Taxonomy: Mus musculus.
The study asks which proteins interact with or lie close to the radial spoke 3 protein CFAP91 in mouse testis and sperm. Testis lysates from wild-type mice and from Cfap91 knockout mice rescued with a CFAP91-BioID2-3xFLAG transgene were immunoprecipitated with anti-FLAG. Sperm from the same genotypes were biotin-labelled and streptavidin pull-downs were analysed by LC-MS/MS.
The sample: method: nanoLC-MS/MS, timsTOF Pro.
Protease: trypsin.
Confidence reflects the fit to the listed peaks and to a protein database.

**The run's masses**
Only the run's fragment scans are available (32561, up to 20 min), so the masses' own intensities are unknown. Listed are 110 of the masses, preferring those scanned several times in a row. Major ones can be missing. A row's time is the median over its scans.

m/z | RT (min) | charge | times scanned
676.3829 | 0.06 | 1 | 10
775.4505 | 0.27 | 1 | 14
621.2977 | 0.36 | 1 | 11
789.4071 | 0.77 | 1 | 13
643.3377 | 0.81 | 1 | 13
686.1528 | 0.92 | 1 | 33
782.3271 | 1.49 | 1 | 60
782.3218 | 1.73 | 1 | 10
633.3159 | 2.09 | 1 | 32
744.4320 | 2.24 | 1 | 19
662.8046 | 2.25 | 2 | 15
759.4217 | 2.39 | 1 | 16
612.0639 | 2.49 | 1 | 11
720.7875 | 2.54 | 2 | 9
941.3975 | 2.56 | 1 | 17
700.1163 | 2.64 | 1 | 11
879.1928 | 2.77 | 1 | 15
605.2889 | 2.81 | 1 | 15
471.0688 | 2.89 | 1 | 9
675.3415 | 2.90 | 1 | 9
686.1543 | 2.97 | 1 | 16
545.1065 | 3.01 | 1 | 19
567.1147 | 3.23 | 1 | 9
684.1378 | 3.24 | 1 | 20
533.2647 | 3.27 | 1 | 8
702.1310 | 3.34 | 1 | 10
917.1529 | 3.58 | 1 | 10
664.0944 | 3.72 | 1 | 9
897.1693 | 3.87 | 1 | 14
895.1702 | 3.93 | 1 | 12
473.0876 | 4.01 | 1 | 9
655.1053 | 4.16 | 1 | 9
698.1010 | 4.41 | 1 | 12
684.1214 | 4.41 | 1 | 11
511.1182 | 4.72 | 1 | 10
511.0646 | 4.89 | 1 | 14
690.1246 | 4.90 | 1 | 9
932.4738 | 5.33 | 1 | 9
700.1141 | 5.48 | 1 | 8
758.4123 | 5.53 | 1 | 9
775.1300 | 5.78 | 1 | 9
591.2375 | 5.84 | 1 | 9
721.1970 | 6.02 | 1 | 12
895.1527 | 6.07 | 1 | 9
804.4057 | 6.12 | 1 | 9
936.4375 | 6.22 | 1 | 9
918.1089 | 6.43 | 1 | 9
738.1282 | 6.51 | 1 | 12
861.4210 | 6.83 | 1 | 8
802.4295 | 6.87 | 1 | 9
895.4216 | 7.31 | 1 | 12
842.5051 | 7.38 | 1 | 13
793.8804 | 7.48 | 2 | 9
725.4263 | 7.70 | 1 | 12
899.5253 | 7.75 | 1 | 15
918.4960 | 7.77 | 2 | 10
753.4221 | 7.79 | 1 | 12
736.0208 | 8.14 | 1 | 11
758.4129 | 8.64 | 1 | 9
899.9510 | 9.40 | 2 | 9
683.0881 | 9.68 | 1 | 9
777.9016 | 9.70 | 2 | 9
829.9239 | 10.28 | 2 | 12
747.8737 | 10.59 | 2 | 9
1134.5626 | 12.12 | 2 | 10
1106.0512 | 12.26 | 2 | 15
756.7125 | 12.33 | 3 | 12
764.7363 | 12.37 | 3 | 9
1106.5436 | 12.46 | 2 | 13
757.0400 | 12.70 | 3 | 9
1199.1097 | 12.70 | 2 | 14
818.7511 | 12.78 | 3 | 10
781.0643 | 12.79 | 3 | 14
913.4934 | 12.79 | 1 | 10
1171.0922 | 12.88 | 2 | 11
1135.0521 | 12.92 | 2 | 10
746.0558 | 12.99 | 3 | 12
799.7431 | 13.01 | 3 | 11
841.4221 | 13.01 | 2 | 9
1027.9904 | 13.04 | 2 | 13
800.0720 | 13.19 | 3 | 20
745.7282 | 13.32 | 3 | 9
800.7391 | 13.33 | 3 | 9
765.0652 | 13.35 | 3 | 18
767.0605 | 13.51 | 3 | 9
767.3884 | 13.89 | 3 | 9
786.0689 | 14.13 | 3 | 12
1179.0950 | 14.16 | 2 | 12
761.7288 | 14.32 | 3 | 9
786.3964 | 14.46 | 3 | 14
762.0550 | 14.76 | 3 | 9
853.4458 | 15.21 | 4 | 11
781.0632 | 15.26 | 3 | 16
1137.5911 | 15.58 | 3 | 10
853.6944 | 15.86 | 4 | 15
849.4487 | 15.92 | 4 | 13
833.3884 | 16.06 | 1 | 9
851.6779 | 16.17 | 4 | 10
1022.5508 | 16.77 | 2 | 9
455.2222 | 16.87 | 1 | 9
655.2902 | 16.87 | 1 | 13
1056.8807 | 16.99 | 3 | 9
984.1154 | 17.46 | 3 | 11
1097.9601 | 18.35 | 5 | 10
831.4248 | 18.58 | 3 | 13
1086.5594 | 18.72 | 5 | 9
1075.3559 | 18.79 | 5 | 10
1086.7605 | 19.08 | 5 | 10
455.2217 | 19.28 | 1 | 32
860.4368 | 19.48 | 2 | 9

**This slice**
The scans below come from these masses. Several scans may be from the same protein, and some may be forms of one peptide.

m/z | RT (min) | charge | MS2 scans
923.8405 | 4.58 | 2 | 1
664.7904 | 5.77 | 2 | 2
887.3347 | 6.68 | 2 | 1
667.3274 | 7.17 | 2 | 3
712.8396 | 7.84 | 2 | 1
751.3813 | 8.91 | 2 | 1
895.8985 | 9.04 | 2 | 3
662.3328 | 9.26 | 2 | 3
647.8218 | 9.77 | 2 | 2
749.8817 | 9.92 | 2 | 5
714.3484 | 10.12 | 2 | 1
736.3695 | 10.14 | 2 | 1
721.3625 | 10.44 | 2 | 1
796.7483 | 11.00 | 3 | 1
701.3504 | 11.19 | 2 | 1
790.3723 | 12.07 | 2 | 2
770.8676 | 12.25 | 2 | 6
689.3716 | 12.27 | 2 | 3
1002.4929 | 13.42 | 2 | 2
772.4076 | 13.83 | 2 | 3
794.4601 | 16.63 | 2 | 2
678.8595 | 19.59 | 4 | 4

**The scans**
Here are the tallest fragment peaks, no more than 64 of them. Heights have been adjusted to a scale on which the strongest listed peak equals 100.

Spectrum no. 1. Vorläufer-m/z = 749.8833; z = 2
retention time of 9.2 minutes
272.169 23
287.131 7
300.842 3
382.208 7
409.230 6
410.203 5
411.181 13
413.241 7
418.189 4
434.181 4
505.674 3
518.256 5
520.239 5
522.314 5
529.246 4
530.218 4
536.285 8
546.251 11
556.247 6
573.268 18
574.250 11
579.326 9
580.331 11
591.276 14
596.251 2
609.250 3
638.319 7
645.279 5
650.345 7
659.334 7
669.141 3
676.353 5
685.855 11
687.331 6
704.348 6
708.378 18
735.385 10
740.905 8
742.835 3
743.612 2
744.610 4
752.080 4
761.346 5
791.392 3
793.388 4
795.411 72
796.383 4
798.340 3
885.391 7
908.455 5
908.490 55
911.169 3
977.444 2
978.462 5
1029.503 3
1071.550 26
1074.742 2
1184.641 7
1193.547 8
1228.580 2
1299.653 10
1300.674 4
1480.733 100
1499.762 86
Best match: QADLYISEGLHPR
Conf.: 99%
Peak assignments: 272.17 is y2 | 287.13 is a3 | 409.23 is y3 | 410.20 is b4-H2O | 411.18 is b4-NH3 | 522.31 is y4 | 536.29 is y9^2 | 573.27 is b5-H2O | 574.25 is b5-NH3 | 579.33 is y5 | 591.28 is b5 | 650.35 is y11^2 | 685.86 is y12^2 | 687.33 is b6-NH3 | 704.35 is b6 | 708.38 is y6 | 791.39 is b7 | 795.41 is y7 | 908.49 is y8 | 977.44 is b9 | 1071.55 is y9 | 1184.64 is y10 | 1299.65 is y11

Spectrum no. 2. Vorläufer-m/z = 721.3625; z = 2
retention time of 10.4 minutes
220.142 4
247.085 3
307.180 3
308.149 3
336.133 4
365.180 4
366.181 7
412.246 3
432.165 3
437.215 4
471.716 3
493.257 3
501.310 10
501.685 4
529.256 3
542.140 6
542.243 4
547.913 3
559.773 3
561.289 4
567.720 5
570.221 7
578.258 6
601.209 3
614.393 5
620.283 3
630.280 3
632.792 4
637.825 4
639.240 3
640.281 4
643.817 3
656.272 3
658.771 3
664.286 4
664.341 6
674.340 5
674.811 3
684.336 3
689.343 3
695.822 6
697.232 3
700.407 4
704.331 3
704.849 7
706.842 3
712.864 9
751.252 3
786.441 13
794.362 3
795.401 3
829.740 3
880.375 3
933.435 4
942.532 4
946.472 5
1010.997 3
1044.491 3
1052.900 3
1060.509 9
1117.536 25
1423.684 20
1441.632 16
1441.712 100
Best match: NPLGNC[Carbamidomethyl]GDINLVR
Conf.: 99%
Peak assignments: 365.18 is b4-NH3 | 501.31 is y4 | 614.39 is y5 | 656.27 is b6 | 664.34 is y12^2 | 786.44 is y7 | 946.47 is y8 | 1060.51 is y9 | 1117.54 is y10 | 1441.71 is precursor

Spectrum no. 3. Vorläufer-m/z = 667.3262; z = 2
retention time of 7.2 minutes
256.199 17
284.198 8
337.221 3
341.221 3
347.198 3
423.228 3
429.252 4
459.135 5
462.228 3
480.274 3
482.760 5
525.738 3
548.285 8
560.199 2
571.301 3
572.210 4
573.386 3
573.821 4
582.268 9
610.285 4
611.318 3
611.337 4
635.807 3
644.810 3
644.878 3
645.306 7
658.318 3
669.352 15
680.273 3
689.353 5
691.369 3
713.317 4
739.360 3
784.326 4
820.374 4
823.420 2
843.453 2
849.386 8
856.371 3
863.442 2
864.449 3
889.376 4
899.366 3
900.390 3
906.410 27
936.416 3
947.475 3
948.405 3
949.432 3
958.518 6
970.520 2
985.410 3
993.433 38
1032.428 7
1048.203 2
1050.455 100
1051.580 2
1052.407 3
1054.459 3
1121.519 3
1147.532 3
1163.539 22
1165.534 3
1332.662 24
Best match: [Carbamidomethyl]-IIGSGC[Carbamidomethyl]NLDTAR
Conf.: 85%
Peak assignments: 256.20 is a2 | 284.20 is b2 | 341.22 is b3 | 347.20 is y3 | 462.23 is y4 | 525.74 is y10^2 | 582.27 is y11^2 | 645.31 is b6 | 658.32 is precursor-H2O^2 | 689.35 is y6 | 849.39 is y7 | 889.38 is y8-NH3 | 906.41 is y8 | 993.43 is y9 | 1032.43 is y10-H2O | 1050.46 is y10 | 1163.54 is y11

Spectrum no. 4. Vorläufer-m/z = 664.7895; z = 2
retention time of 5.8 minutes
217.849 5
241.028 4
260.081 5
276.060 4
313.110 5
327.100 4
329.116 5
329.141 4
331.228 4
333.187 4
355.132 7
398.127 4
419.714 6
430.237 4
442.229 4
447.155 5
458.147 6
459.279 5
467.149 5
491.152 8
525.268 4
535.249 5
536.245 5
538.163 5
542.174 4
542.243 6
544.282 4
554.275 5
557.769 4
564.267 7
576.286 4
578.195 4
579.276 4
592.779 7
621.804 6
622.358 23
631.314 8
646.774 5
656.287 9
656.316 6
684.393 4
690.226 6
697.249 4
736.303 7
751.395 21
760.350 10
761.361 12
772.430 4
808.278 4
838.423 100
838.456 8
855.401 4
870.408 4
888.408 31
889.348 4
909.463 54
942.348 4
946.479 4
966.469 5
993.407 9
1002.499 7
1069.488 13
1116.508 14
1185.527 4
Best match: GSDC[Carbamidomethyl]ASEYQALK
Conf.: 99%
Peak assignments: 260.08 is b3 | 331.23 is y3 | 419.71 is y7^2 | 491.15 is b5 | 535.25 is y9^2 | 622.36 is y5 | 656.29 is precursor-NH3^2 | 751.40 is y6 | 838.42 is y7 | 909.46 is y8 | 1069.49 is y9

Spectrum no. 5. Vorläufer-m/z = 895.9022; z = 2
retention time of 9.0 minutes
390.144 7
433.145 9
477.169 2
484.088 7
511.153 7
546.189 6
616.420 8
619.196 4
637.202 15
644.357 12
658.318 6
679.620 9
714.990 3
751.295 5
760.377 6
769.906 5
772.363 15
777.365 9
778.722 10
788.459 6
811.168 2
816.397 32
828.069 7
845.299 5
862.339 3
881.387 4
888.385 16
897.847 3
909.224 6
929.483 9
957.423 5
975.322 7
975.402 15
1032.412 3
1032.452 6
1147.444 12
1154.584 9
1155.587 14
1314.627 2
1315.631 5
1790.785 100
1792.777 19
Best match: SC[Carbamidomethyl]TQC[Carbamidomethyl]PQIGDPC[Carbamidomethyl]IVR
Conf.: 99%
Peak assignments: 390.14 is C[Carbamidomethyl]TQ internal | 477.17 is b4 | 619.20 is b5-H2O | 637.20 is b5 | 644.36 is y5 | 772.36 is y13^2 | 816.40 is y7 | 845.30 is b7-NH3 | 929.48 is y8 | 975.40 is b8 | 1032.41 is b9 | 1147.44 is b10 | 1154.58 is y10 | 1314.63 is y11 | 1790.79 is precursor

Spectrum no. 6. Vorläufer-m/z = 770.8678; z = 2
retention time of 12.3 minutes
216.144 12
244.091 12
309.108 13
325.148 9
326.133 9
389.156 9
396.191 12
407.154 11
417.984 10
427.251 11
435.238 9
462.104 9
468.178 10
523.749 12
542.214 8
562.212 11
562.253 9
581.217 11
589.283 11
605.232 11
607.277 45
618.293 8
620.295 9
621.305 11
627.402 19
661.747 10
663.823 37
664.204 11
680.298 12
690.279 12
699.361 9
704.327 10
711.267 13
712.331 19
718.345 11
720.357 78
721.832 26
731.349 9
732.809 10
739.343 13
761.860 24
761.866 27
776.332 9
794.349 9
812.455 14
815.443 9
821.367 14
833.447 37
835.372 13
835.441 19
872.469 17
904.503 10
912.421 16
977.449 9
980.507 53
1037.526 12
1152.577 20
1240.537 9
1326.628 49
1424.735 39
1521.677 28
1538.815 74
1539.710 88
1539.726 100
Best match: VDSSN[Deamidated]GFLIDGYPR
Conf.: 98%
Peak assignments: 407.15 is SN[Deamidated]GF internal | 435.24 is y3 | 589.28 is y5-H2O | 607.28 is y5 | 620.30 is y11^2 | 663.82 is y12^2 | 690.28 is b7-H2O | 712.33 is y13-H2O^2 | 720.36 is y6 | 761.86 is precursor-H2O^2 | 815.44 is y7-H2O | 821.37 is b8 | 833.45 is y7 | 980.51 is y8 | 1037.53 is y9 | 1152.58 is y10 | 1326.63 is y12

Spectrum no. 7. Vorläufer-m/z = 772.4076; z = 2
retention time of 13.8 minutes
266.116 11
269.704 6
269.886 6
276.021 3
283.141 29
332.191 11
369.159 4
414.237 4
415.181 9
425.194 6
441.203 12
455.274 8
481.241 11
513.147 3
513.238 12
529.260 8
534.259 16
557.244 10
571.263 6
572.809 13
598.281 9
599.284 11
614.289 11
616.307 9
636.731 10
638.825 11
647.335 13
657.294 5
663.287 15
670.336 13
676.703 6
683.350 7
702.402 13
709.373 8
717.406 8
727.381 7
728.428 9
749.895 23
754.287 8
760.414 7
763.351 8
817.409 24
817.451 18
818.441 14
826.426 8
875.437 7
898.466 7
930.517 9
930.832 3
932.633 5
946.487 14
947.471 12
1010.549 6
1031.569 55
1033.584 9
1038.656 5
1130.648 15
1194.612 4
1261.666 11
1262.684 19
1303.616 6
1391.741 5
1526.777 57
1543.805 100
Best match: unidentified

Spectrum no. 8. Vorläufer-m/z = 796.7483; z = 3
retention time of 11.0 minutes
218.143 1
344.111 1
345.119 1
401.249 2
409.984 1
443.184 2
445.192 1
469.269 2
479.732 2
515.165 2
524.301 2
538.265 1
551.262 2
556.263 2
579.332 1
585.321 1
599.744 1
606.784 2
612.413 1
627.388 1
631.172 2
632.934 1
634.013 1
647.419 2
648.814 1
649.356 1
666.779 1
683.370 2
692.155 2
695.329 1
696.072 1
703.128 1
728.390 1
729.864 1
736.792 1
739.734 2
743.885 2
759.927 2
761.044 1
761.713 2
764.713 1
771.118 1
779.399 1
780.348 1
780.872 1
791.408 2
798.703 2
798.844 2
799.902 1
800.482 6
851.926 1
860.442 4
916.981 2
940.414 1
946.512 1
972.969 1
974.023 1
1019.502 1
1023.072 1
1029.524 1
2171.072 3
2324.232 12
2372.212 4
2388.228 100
Best match: [Carbamidomethyl]-DGNVLLHEM[Oxidation]QIQHPTASLIAK
Conf.: 20%
Alternative assignments: [Carbamidomethyl]-DGNVLLHEM[Oxidation]QIQHPTASIIAK (prob. 10%)
The sequence fits with Ile and with Leu.
Peak assignments (best match): 344.11 is b3 | 443.18 is b4 | 469.27 is y9^2 | 524.30 is y10-H2O^2 | 538.27 is b5-H2O | 556.26 is b5 | 800.48 is y8 | 851.93 is y15-NH3^2 | 860.44 is y15^2 | 916.98 is y16^2 | 972.97 is b17^2 | 1023.07 is y18^2 | 1029.52 is b18^2 | 2171.07 is b19 | 2388.23 is precursor

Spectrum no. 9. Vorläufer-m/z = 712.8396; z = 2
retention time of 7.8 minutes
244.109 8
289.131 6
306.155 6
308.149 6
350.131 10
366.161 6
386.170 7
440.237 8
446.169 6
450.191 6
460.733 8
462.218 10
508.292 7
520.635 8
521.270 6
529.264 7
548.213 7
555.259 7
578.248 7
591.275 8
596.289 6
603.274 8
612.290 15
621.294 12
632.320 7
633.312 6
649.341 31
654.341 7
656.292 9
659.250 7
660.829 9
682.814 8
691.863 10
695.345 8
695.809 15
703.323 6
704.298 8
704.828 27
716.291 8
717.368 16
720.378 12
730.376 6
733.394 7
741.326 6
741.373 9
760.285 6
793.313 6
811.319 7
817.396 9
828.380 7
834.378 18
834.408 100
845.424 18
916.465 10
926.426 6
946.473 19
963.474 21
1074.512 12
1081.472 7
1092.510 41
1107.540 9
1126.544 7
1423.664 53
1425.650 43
Best match: EGYQLGQQTLC[Carbamidomethyl]K
Conf.: 90%
Peak assignments: 289.13 is y2-H2O | 350.13 is b3 | 521.27 is y4 | 529.26 is y9-H2O^2 | 591.28 is b5 | 649.34 is y5 | 817.40 is y7-NH3 | 834.41 is y7

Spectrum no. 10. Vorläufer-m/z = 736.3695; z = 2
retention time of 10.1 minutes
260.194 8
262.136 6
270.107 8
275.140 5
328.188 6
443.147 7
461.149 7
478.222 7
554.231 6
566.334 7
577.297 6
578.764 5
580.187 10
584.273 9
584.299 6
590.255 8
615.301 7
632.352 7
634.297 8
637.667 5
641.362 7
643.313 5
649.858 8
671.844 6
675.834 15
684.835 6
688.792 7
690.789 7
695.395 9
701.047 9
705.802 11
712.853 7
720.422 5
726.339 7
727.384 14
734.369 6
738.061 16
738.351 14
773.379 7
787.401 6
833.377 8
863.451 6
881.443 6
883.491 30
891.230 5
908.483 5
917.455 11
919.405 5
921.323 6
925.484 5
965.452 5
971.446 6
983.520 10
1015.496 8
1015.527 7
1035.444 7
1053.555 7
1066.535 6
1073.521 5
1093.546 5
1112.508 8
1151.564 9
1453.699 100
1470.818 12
Best match: ESEDKYVFLVDK
Conf.: 90%
Peak assignments: 262.14 is y2 | 461.15 is b4 | 671.84 is y11^2 | 720.42 is y6 | 833.38 is b7-H2O | 883.49 is y7

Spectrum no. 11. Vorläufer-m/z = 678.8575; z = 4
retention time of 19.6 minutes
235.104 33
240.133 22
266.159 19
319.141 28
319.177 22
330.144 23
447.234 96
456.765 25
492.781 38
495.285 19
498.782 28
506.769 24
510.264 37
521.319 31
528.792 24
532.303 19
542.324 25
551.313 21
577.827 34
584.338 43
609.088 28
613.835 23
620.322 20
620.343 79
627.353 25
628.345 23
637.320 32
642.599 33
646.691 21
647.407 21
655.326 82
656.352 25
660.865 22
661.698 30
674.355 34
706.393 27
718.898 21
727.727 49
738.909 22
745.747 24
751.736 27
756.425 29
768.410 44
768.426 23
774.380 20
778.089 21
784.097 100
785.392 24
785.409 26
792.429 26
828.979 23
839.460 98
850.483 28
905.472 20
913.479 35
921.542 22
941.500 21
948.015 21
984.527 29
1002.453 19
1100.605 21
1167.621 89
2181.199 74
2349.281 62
Best match: DFTPAAQAAFQKVVAGVATALAHKYH
Conf.: 90%
Peak assignments: 235.10 is a2 | 240.13 is PAA internal | 319.14 is y2 | 447.23 is y3 | 510.26 is PAAQAA internal | 655.33 is y5 | 660.87 is y13-NH3^2 | 674.36 is precursor-H2O^4 | 718.90 is y14^2 | 727.73 is y21^3 | 768.41 is y6 | 839.46 is y7 | 1002.45 is b10-H2O | 1167.62 is y11 | 2181.20 is y21 | 2349.28 is y23

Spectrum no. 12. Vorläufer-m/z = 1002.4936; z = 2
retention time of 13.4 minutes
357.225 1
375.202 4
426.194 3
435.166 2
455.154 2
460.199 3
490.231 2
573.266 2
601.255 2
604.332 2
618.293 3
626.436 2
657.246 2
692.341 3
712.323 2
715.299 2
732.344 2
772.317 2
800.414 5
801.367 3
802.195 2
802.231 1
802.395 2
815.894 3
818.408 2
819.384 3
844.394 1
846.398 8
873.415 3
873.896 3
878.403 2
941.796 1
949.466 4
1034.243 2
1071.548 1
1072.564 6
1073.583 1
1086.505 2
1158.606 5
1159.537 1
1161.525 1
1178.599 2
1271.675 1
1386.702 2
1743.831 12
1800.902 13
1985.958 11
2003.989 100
Best match: IFNN[Deamidated]GADLSGITEENAPLK
Conf.: 90%
Peak assignments: 375.20 is b3 | 490.23 is b4 | 601.26 is b6-NH3 | 618.29 is b6 | 715.30 is b7-H2O | 800.41 is y7 | 818.41 is a8 | 846.40 is b8 | 1071.55 is y10 | 1086.51 is b11-NH3 | 1158.61 is y11 | 1271.68 is y12 | 1386.70 is y13 | 1743.83 is y17 | 2003.99 is precursor

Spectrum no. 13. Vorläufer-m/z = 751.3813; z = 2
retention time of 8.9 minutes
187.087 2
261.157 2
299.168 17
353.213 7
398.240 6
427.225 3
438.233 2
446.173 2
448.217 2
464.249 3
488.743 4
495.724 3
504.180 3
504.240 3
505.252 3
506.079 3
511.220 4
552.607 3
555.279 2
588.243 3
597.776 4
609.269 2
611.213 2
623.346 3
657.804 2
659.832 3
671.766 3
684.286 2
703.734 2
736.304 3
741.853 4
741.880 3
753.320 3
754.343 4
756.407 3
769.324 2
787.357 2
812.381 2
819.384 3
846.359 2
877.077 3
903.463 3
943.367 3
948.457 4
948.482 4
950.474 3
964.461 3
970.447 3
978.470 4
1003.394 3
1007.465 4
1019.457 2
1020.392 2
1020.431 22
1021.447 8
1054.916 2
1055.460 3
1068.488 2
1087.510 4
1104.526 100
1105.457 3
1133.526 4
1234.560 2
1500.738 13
Best match: ANLVPPYQDSVGNK
Conf.: 90%
Peak assignments: 261.16 is y2 | 299.17 is b3 | 398.24 is b4 | 495.72 is y9-NH3^2 | 504.24 is y9^2 | 1007.47 is y9 | 1068.49 is b10-NH3 | 1087.51 is y10-NH3 | 1104.53 is y10

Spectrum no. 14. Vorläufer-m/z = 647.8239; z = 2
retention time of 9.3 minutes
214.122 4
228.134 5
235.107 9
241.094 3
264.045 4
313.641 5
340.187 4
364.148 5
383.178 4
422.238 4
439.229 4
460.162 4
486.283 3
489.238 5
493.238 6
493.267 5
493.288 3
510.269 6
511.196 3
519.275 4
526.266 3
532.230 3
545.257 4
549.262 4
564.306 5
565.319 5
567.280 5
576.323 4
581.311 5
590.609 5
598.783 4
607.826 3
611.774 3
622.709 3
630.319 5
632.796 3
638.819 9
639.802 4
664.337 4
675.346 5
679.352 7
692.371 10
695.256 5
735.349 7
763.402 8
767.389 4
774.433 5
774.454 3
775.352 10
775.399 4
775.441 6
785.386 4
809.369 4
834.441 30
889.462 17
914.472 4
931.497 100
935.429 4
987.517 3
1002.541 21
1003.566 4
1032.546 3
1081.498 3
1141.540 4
Best match: DFTPAAQAAFQK
Conf.: 99%
Peak assignments: 235.11 is a2 | 364.15 is b3 | 422.24 is y3 | 439.23 is PAAQA internal | 493.27 is y4 | 532.23 is b5 | 564.31 is y5 | 581.31 is y11-H2O^2 | 638.82 is precursor-H2O^2 | 675.35 is y6-NH3 | 692.37 is y6 | 763.40 is y7 | 834.44 is y8 | 914.47 is y9-NH3 | 931.50 is y9 | 1032.55 is y10

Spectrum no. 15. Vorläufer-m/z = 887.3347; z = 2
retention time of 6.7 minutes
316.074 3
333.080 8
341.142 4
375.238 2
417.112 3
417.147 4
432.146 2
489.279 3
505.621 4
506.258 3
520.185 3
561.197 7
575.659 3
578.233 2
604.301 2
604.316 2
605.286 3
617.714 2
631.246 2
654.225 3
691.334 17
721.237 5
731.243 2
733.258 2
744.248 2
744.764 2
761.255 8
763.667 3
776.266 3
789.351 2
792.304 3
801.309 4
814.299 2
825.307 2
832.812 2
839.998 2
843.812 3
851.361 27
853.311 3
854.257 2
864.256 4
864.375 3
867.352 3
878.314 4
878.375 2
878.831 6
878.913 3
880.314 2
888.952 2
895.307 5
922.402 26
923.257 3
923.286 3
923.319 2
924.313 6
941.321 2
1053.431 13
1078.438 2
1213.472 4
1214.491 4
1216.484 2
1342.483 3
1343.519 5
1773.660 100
Best match: GDC[Carbamidomethyl]VEC[Carbamidomethyl]MAC[Carbamidomethyl]SDNTVR
Conf.: 99%
Peak assignments: 375.24 is y3 | 489.28 is y4 | 520.19 is VEC[Carbamidomethyl]M internal | 561.20 is b5 | 604.30 is y5 | 691.33 is y6 | 721.24 is b6 | 792.30 is y13-H2O^2 | 801.31 is y13^2 | 851.36 is y7 | 878.31 is precursor-H2O^2 | 878.83 is precursor-NH3^2 | 895.31 is a8 | 922.40 is y8 | 923.32 is b8 | 1053.43 is y9 | 1213.47 is y10 | 1773.66 is precursor

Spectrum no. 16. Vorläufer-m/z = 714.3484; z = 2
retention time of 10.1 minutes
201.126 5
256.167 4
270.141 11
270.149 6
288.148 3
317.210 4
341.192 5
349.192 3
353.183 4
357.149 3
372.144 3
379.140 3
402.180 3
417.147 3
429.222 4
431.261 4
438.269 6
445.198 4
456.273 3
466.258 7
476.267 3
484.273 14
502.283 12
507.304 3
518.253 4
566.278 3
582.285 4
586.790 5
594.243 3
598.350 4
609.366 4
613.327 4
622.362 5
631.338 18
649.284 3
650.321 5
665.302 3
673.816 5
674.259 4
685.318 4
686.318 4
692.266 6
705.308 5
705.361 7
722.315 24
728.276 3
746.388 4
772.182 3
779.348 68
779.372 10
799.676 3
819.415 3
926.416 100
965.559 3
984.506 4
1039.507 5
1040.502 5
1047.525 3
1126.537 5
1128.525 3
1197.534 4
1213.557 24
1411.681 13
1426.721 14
Best match: TISSLFGGGTSSDAK
Conf.: 90%
Peak assignments: 201.13 is y2-NH3 | 484.27 is b5-H2O | 502.28 is b5 | 631.34 is b6-H2O | 665.30 is y7 | 705.31 is y8-NH3 | 705.36 is precursor-H2O^2 | 722.32 is y8 | 779.35 is y9 | 926.42 is y10 | 1039.51 is y11 | 1040.50 is y11 isotope | 1126.54 is y12 | 1213.56 is y13

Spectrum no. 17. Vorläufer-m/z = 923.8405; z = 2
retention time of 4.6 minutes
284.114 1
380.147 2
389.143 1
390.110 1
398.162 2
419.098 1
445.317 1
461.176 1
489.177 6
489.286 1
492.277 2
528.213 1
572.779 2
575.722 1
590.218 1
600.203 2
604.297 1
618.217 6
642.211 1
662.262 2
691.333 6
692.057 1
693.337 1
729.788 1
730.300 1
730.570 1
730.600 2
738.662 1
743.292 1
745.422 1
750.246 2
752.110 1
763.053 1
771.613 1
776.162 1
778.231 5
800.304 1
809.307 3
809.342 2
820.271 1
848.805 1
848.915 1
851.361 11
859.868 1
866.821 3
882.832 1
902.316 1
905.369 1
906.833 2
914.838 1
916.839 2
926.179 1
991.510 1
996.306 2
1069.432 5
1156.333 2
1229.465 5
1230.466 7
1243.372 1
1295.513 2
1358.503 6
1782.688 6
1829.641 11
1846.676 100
Against scan 15, the neutral mass is about 73.01 Da heavier. Recurring here: that scan's y4, y5, y6 and y7.
Best match: [Carbamidomethyl]-GDC[Carbamidomethyl]VEC[Carbamidomethyl]M[Oxidation]AC[Carbamidomethyl]SDNTVR
Conf.: 85%
Peak assignments: 389.14 is C[Carbamidomethyl]VE internal | 390.11 is b3 | 461.18 is a4 | 489.18 is b4 | 489.29 is y4 | 590.22 is a5 | 600.20 is b5-H2O | 604.30 is y5 | 618.22 is b5 | 691.33 is y6 | 750.25 is a6 | 778.23 is b6 | 800.30 is y13-H2O^2 | 809.31 is y13^2 | 851.36 is y7 | 866.82 is y14^2 | 905.37 is y8-NH3 | 914.84 is precursor-H2O^2 | 996.31 is b8 | 1069.43 is y9 | 1156.33 is b9 | 1229.47 is y10 | 1230.47 is y10 isotope | 1243.37 is b10 | 1358.50 is y11 | 1846.68 is precursor

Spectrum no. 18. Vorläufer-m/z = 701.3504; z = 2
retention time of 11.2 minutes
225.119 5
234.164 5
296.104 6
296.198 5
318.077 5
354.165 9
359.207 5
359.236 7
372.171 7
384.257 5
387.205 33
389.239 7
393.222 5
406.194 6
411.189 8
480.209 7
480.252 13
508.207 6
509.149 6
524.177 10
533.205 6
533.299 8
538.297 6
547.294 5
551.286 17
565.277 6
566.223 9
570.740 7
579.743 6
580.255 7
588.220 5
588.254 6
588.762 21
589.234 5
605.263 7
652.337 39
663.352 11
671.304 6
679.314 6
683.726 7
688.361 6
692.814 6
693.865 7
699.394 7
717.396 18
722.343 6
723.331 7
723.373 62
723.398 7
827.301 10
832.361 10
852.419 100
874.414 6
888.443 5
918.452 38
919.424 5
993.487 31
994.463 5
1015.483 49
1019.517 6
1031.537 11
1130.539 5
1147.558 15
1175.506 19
Best match: LLC[Carbamidomethyl]YEATASAFR
Conf.: 90%
Peak assignments: 359.21 is a3 | 387.21 is b3 | 393.22 is y3 | 480.25 is y4 | 524.18 is C[Carbamidomethyl]YEA internal | 551.29 is y5 | 566.22 is LC[Carbamidomethyl]YE internal | 579.74 is y10-NH3^2 | 588.25 is y10^2 | 652.34 is y6 | 679.31 is b5 | 692.81 is precursor-NH3^2 | 723.37 is y7 | 852.42 is y8 | 1015.48 is y9 | 1175.51 is y10

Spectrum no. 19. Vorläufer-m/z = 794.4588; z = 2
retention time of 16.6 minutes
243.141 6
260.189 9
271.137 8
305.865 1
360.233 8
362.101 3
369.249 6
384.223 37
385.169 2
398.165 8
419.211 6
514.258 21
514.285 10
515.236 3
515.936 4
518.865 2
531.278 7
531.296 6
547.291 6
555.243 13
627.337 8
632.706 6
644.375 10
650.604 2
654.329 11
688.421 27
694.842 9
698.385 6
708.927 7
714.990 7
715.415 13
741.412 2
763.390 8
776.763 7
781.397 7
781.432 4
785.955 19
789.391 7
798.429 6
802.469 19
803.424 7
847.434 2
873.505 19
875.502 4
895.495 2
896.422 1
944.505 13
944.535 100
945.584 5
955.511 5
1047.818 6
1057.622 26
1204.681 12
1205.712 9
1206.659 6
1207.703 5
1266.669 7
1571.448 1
Best match: [Carbamidomethyl]-GGVLFIAANESVLLK
Conf.: 70%
Peak assignments: 243.14 is a3 | 271.14 is b3 | 384.22 is b4 | 531.30 is b5 | 644.38 is b6 | 688.42 is y6 | 708.93 is y13^2 | 715.42 is b7 | 785.96 is precursor-NH3^2 | 802.47 is y7 | 873.51 is y8 | 944.54 is y9 | 1057.62 is y10 | 1204.68 is y11

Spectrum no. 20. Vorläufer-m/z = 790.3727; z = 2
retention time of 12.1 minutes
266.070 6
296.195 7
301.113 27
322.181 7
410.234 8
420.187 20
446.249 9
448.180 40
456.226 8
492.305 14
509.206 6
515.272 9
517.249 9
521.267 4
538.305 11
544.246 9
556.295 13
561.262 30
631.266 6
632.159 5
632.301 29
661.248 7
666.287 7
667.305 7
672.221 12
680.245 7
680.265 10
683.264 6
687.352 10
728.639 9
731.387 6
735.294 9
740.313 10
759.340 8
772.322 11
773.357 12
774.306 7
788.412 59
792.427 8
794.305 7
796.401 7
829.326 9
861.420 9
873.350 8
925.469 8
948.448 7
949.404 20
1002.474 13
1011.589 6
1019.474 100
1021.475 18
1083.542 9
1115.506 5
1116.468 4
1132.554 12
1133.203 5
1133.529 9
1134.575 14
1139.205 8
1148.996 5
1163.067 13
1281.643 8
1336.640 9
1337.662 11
Best match: DQGFIAC[Carbamidomethyl]GGEDGLLK
Conf.: 99%
Peak assignments: 301.11 is b3 | 420.19 is a4 | 448.18 is b4 | 544.25 is b5-NH3 | 561.26 is b5 | 632.30 is b6 | 731.39 is y7 | 774.31 is b7-H2O | 788.41 is y8 | 948.45 is y9 | 1019.47 is y10 | 1132.55 is y11 | 1336.64 is y13

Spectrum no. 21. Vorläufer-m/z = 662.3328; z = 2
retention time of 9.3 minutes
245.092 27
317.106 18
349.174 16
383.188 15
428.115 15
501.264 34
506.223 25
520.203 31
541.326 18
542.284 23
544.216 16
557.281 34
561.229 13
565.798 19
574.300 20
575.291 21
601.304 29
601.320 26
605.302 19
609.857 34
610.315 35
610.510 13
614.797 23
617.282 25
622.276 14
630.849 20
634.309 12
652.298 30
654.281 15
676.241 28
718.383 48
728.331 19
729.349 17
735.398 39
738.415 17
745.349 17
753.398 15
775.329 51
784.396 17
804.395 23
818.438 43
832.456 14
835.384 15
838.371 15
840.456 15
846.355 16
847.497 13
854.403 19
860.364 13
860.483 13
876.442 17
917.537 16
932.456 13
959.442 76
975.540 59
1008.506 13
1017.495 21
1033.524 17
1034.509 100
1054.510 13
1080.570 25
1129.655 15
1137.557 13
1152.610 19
Best match: unidentified

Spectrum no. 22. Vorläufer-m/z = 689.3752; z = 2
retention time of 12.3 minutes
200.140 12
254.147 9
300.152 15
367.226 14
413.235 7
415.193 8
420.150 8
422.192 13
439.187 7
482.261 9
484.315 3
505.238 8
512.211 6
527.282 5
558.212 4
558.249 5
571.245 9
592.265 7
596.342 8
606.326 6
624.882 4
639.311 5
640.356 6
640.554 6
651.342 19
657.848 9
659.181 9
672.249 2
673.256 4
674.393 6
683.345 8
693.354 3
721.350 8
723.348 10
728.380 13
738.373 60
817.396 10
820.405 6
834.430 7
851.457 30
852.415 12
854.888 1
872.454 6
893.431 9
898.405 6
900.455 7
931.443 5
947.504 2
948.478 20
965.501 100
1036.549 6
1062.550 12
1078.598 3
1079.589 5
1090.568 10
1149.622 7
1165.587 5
Best match: LDALNLSNNYIK
Conf.: 99%
Peak assignments: 300.15 is b3 | 413.24 is b4 | 505.24 is NNYI internal | 527.28 is b5 | 640.36 is b6 | 651.34 is y5 | 721.35 is y6-NH3 | 738.37 is y6 | 834.43 is y7-NH3 | 851.46 is y7 | 947.50 is y8-H2O | 948.48 is y8-NH3 | 965.50 is y8 | 1078.60 is y9 | 1149.62 is y10

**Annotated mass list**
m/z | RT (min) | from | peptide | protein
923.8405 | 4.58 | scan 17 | [Carbamidomethyl]-GDC[Carbamidomethyl]VEC[Carbamidomethyl]M[Oxidation]AC[Carbamidomethyl]SDNTVR | Mpi
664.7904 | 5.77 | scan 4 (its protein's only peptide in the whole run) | GSDC[Carbamidomethyl]ASEYQALK | Expressed sequence AU015836 (B1ASY6) (rests on one peptide)
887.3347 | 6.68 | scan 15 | GDC[Carbamidomethyl]VEC[Carbamidomethyl]MAC[Carbamidomethyl]SDNTVR | Mpi
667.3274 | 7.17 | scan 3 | [Carbamidomethyl]-IIGSGC[Carbamidomethyl]NLDTAR | Ldhal6b
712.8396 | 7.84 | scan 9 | EGYQLGQQTLC[Carbamidomethyl]K | Setx
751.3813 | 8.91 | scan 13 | ANLVPPYQDSVGNK | Tdrd6
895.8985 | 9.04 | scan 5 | SC[Carbamidomethyl]TQC[Carbamidomethyl]PQIGDPC[Carbamidomethyl]IVR | Tdrd6
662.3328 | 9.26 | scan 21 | unlabelled | -
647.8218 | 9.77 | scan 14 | DFTPAAQAAFQK | Hbb-b1 (or a close relative)
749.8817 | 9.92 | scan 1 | QADLYISEGLHPR | Cct6a (or a close relative)
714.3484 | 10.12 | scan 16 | TISSLFGGGTSSDAK | Hyou1
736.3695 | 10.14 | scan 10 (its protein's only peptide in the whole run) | ESEDKYVFLVDK | Cst8 (rests on one peptide)
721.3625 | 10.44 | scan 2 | NPLGNC[Carbamidomethyl]GDINLVR | Setx
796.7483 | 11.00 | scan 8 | [Carbamidomethyl]-DGNVLLHEM[Oxidation]QIQHPTASLIAK (only a guess) | Cct6a (or a close relative), if the peptide is right
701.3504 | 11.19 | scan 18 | LLC[Carbamidomethyl]YEATASAFR | Lypd4
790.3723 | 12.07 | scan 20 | DQGFIAC[Carbamidomethyl]GGEDGLLK | Wdr35
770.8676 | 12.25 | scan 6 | VDSSN[Deamidated]GFLIDGYPR | Ak1
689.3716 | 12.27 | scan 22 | LDALNLSNNYIK | Dnaaf1
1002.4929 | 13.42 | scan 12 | IFNN[Deamidated]GADLSGITEENAPLK | Serpina1a (or a close relative)
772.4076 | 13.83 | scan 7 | unlabelled | -
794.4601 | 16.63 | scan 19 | [Carbamidomethyl]-GGVLFIAANESVLLK (uncertain) | Mpi, if the peptide is right
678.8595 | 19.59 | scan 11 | DFTPAAQAAFQKVVAGVATALAHKYH | Hbb-b1 (or a close relative)

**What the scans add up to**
- Scans 2 and 9: 2 peptides of Probable helicase senataxin (Setx, A2AKX3). These scans cover residues 545-556 and 2009-2021 of its 2646 residues.
- Scans 5 and 13: 2 peptides of Tudor domain-containing protein 6 (Tdrd6, P61407). These scans cover residues 1239-1252 and 1566-1580 of its 2134 residues.
- Scans 11 and 14: 2 peptides of Hemoglobin subunit beta-1 (Hbb-b1, P02088). These scans cover residues 122-147 of its 147 residues. Each could also come from a close relative.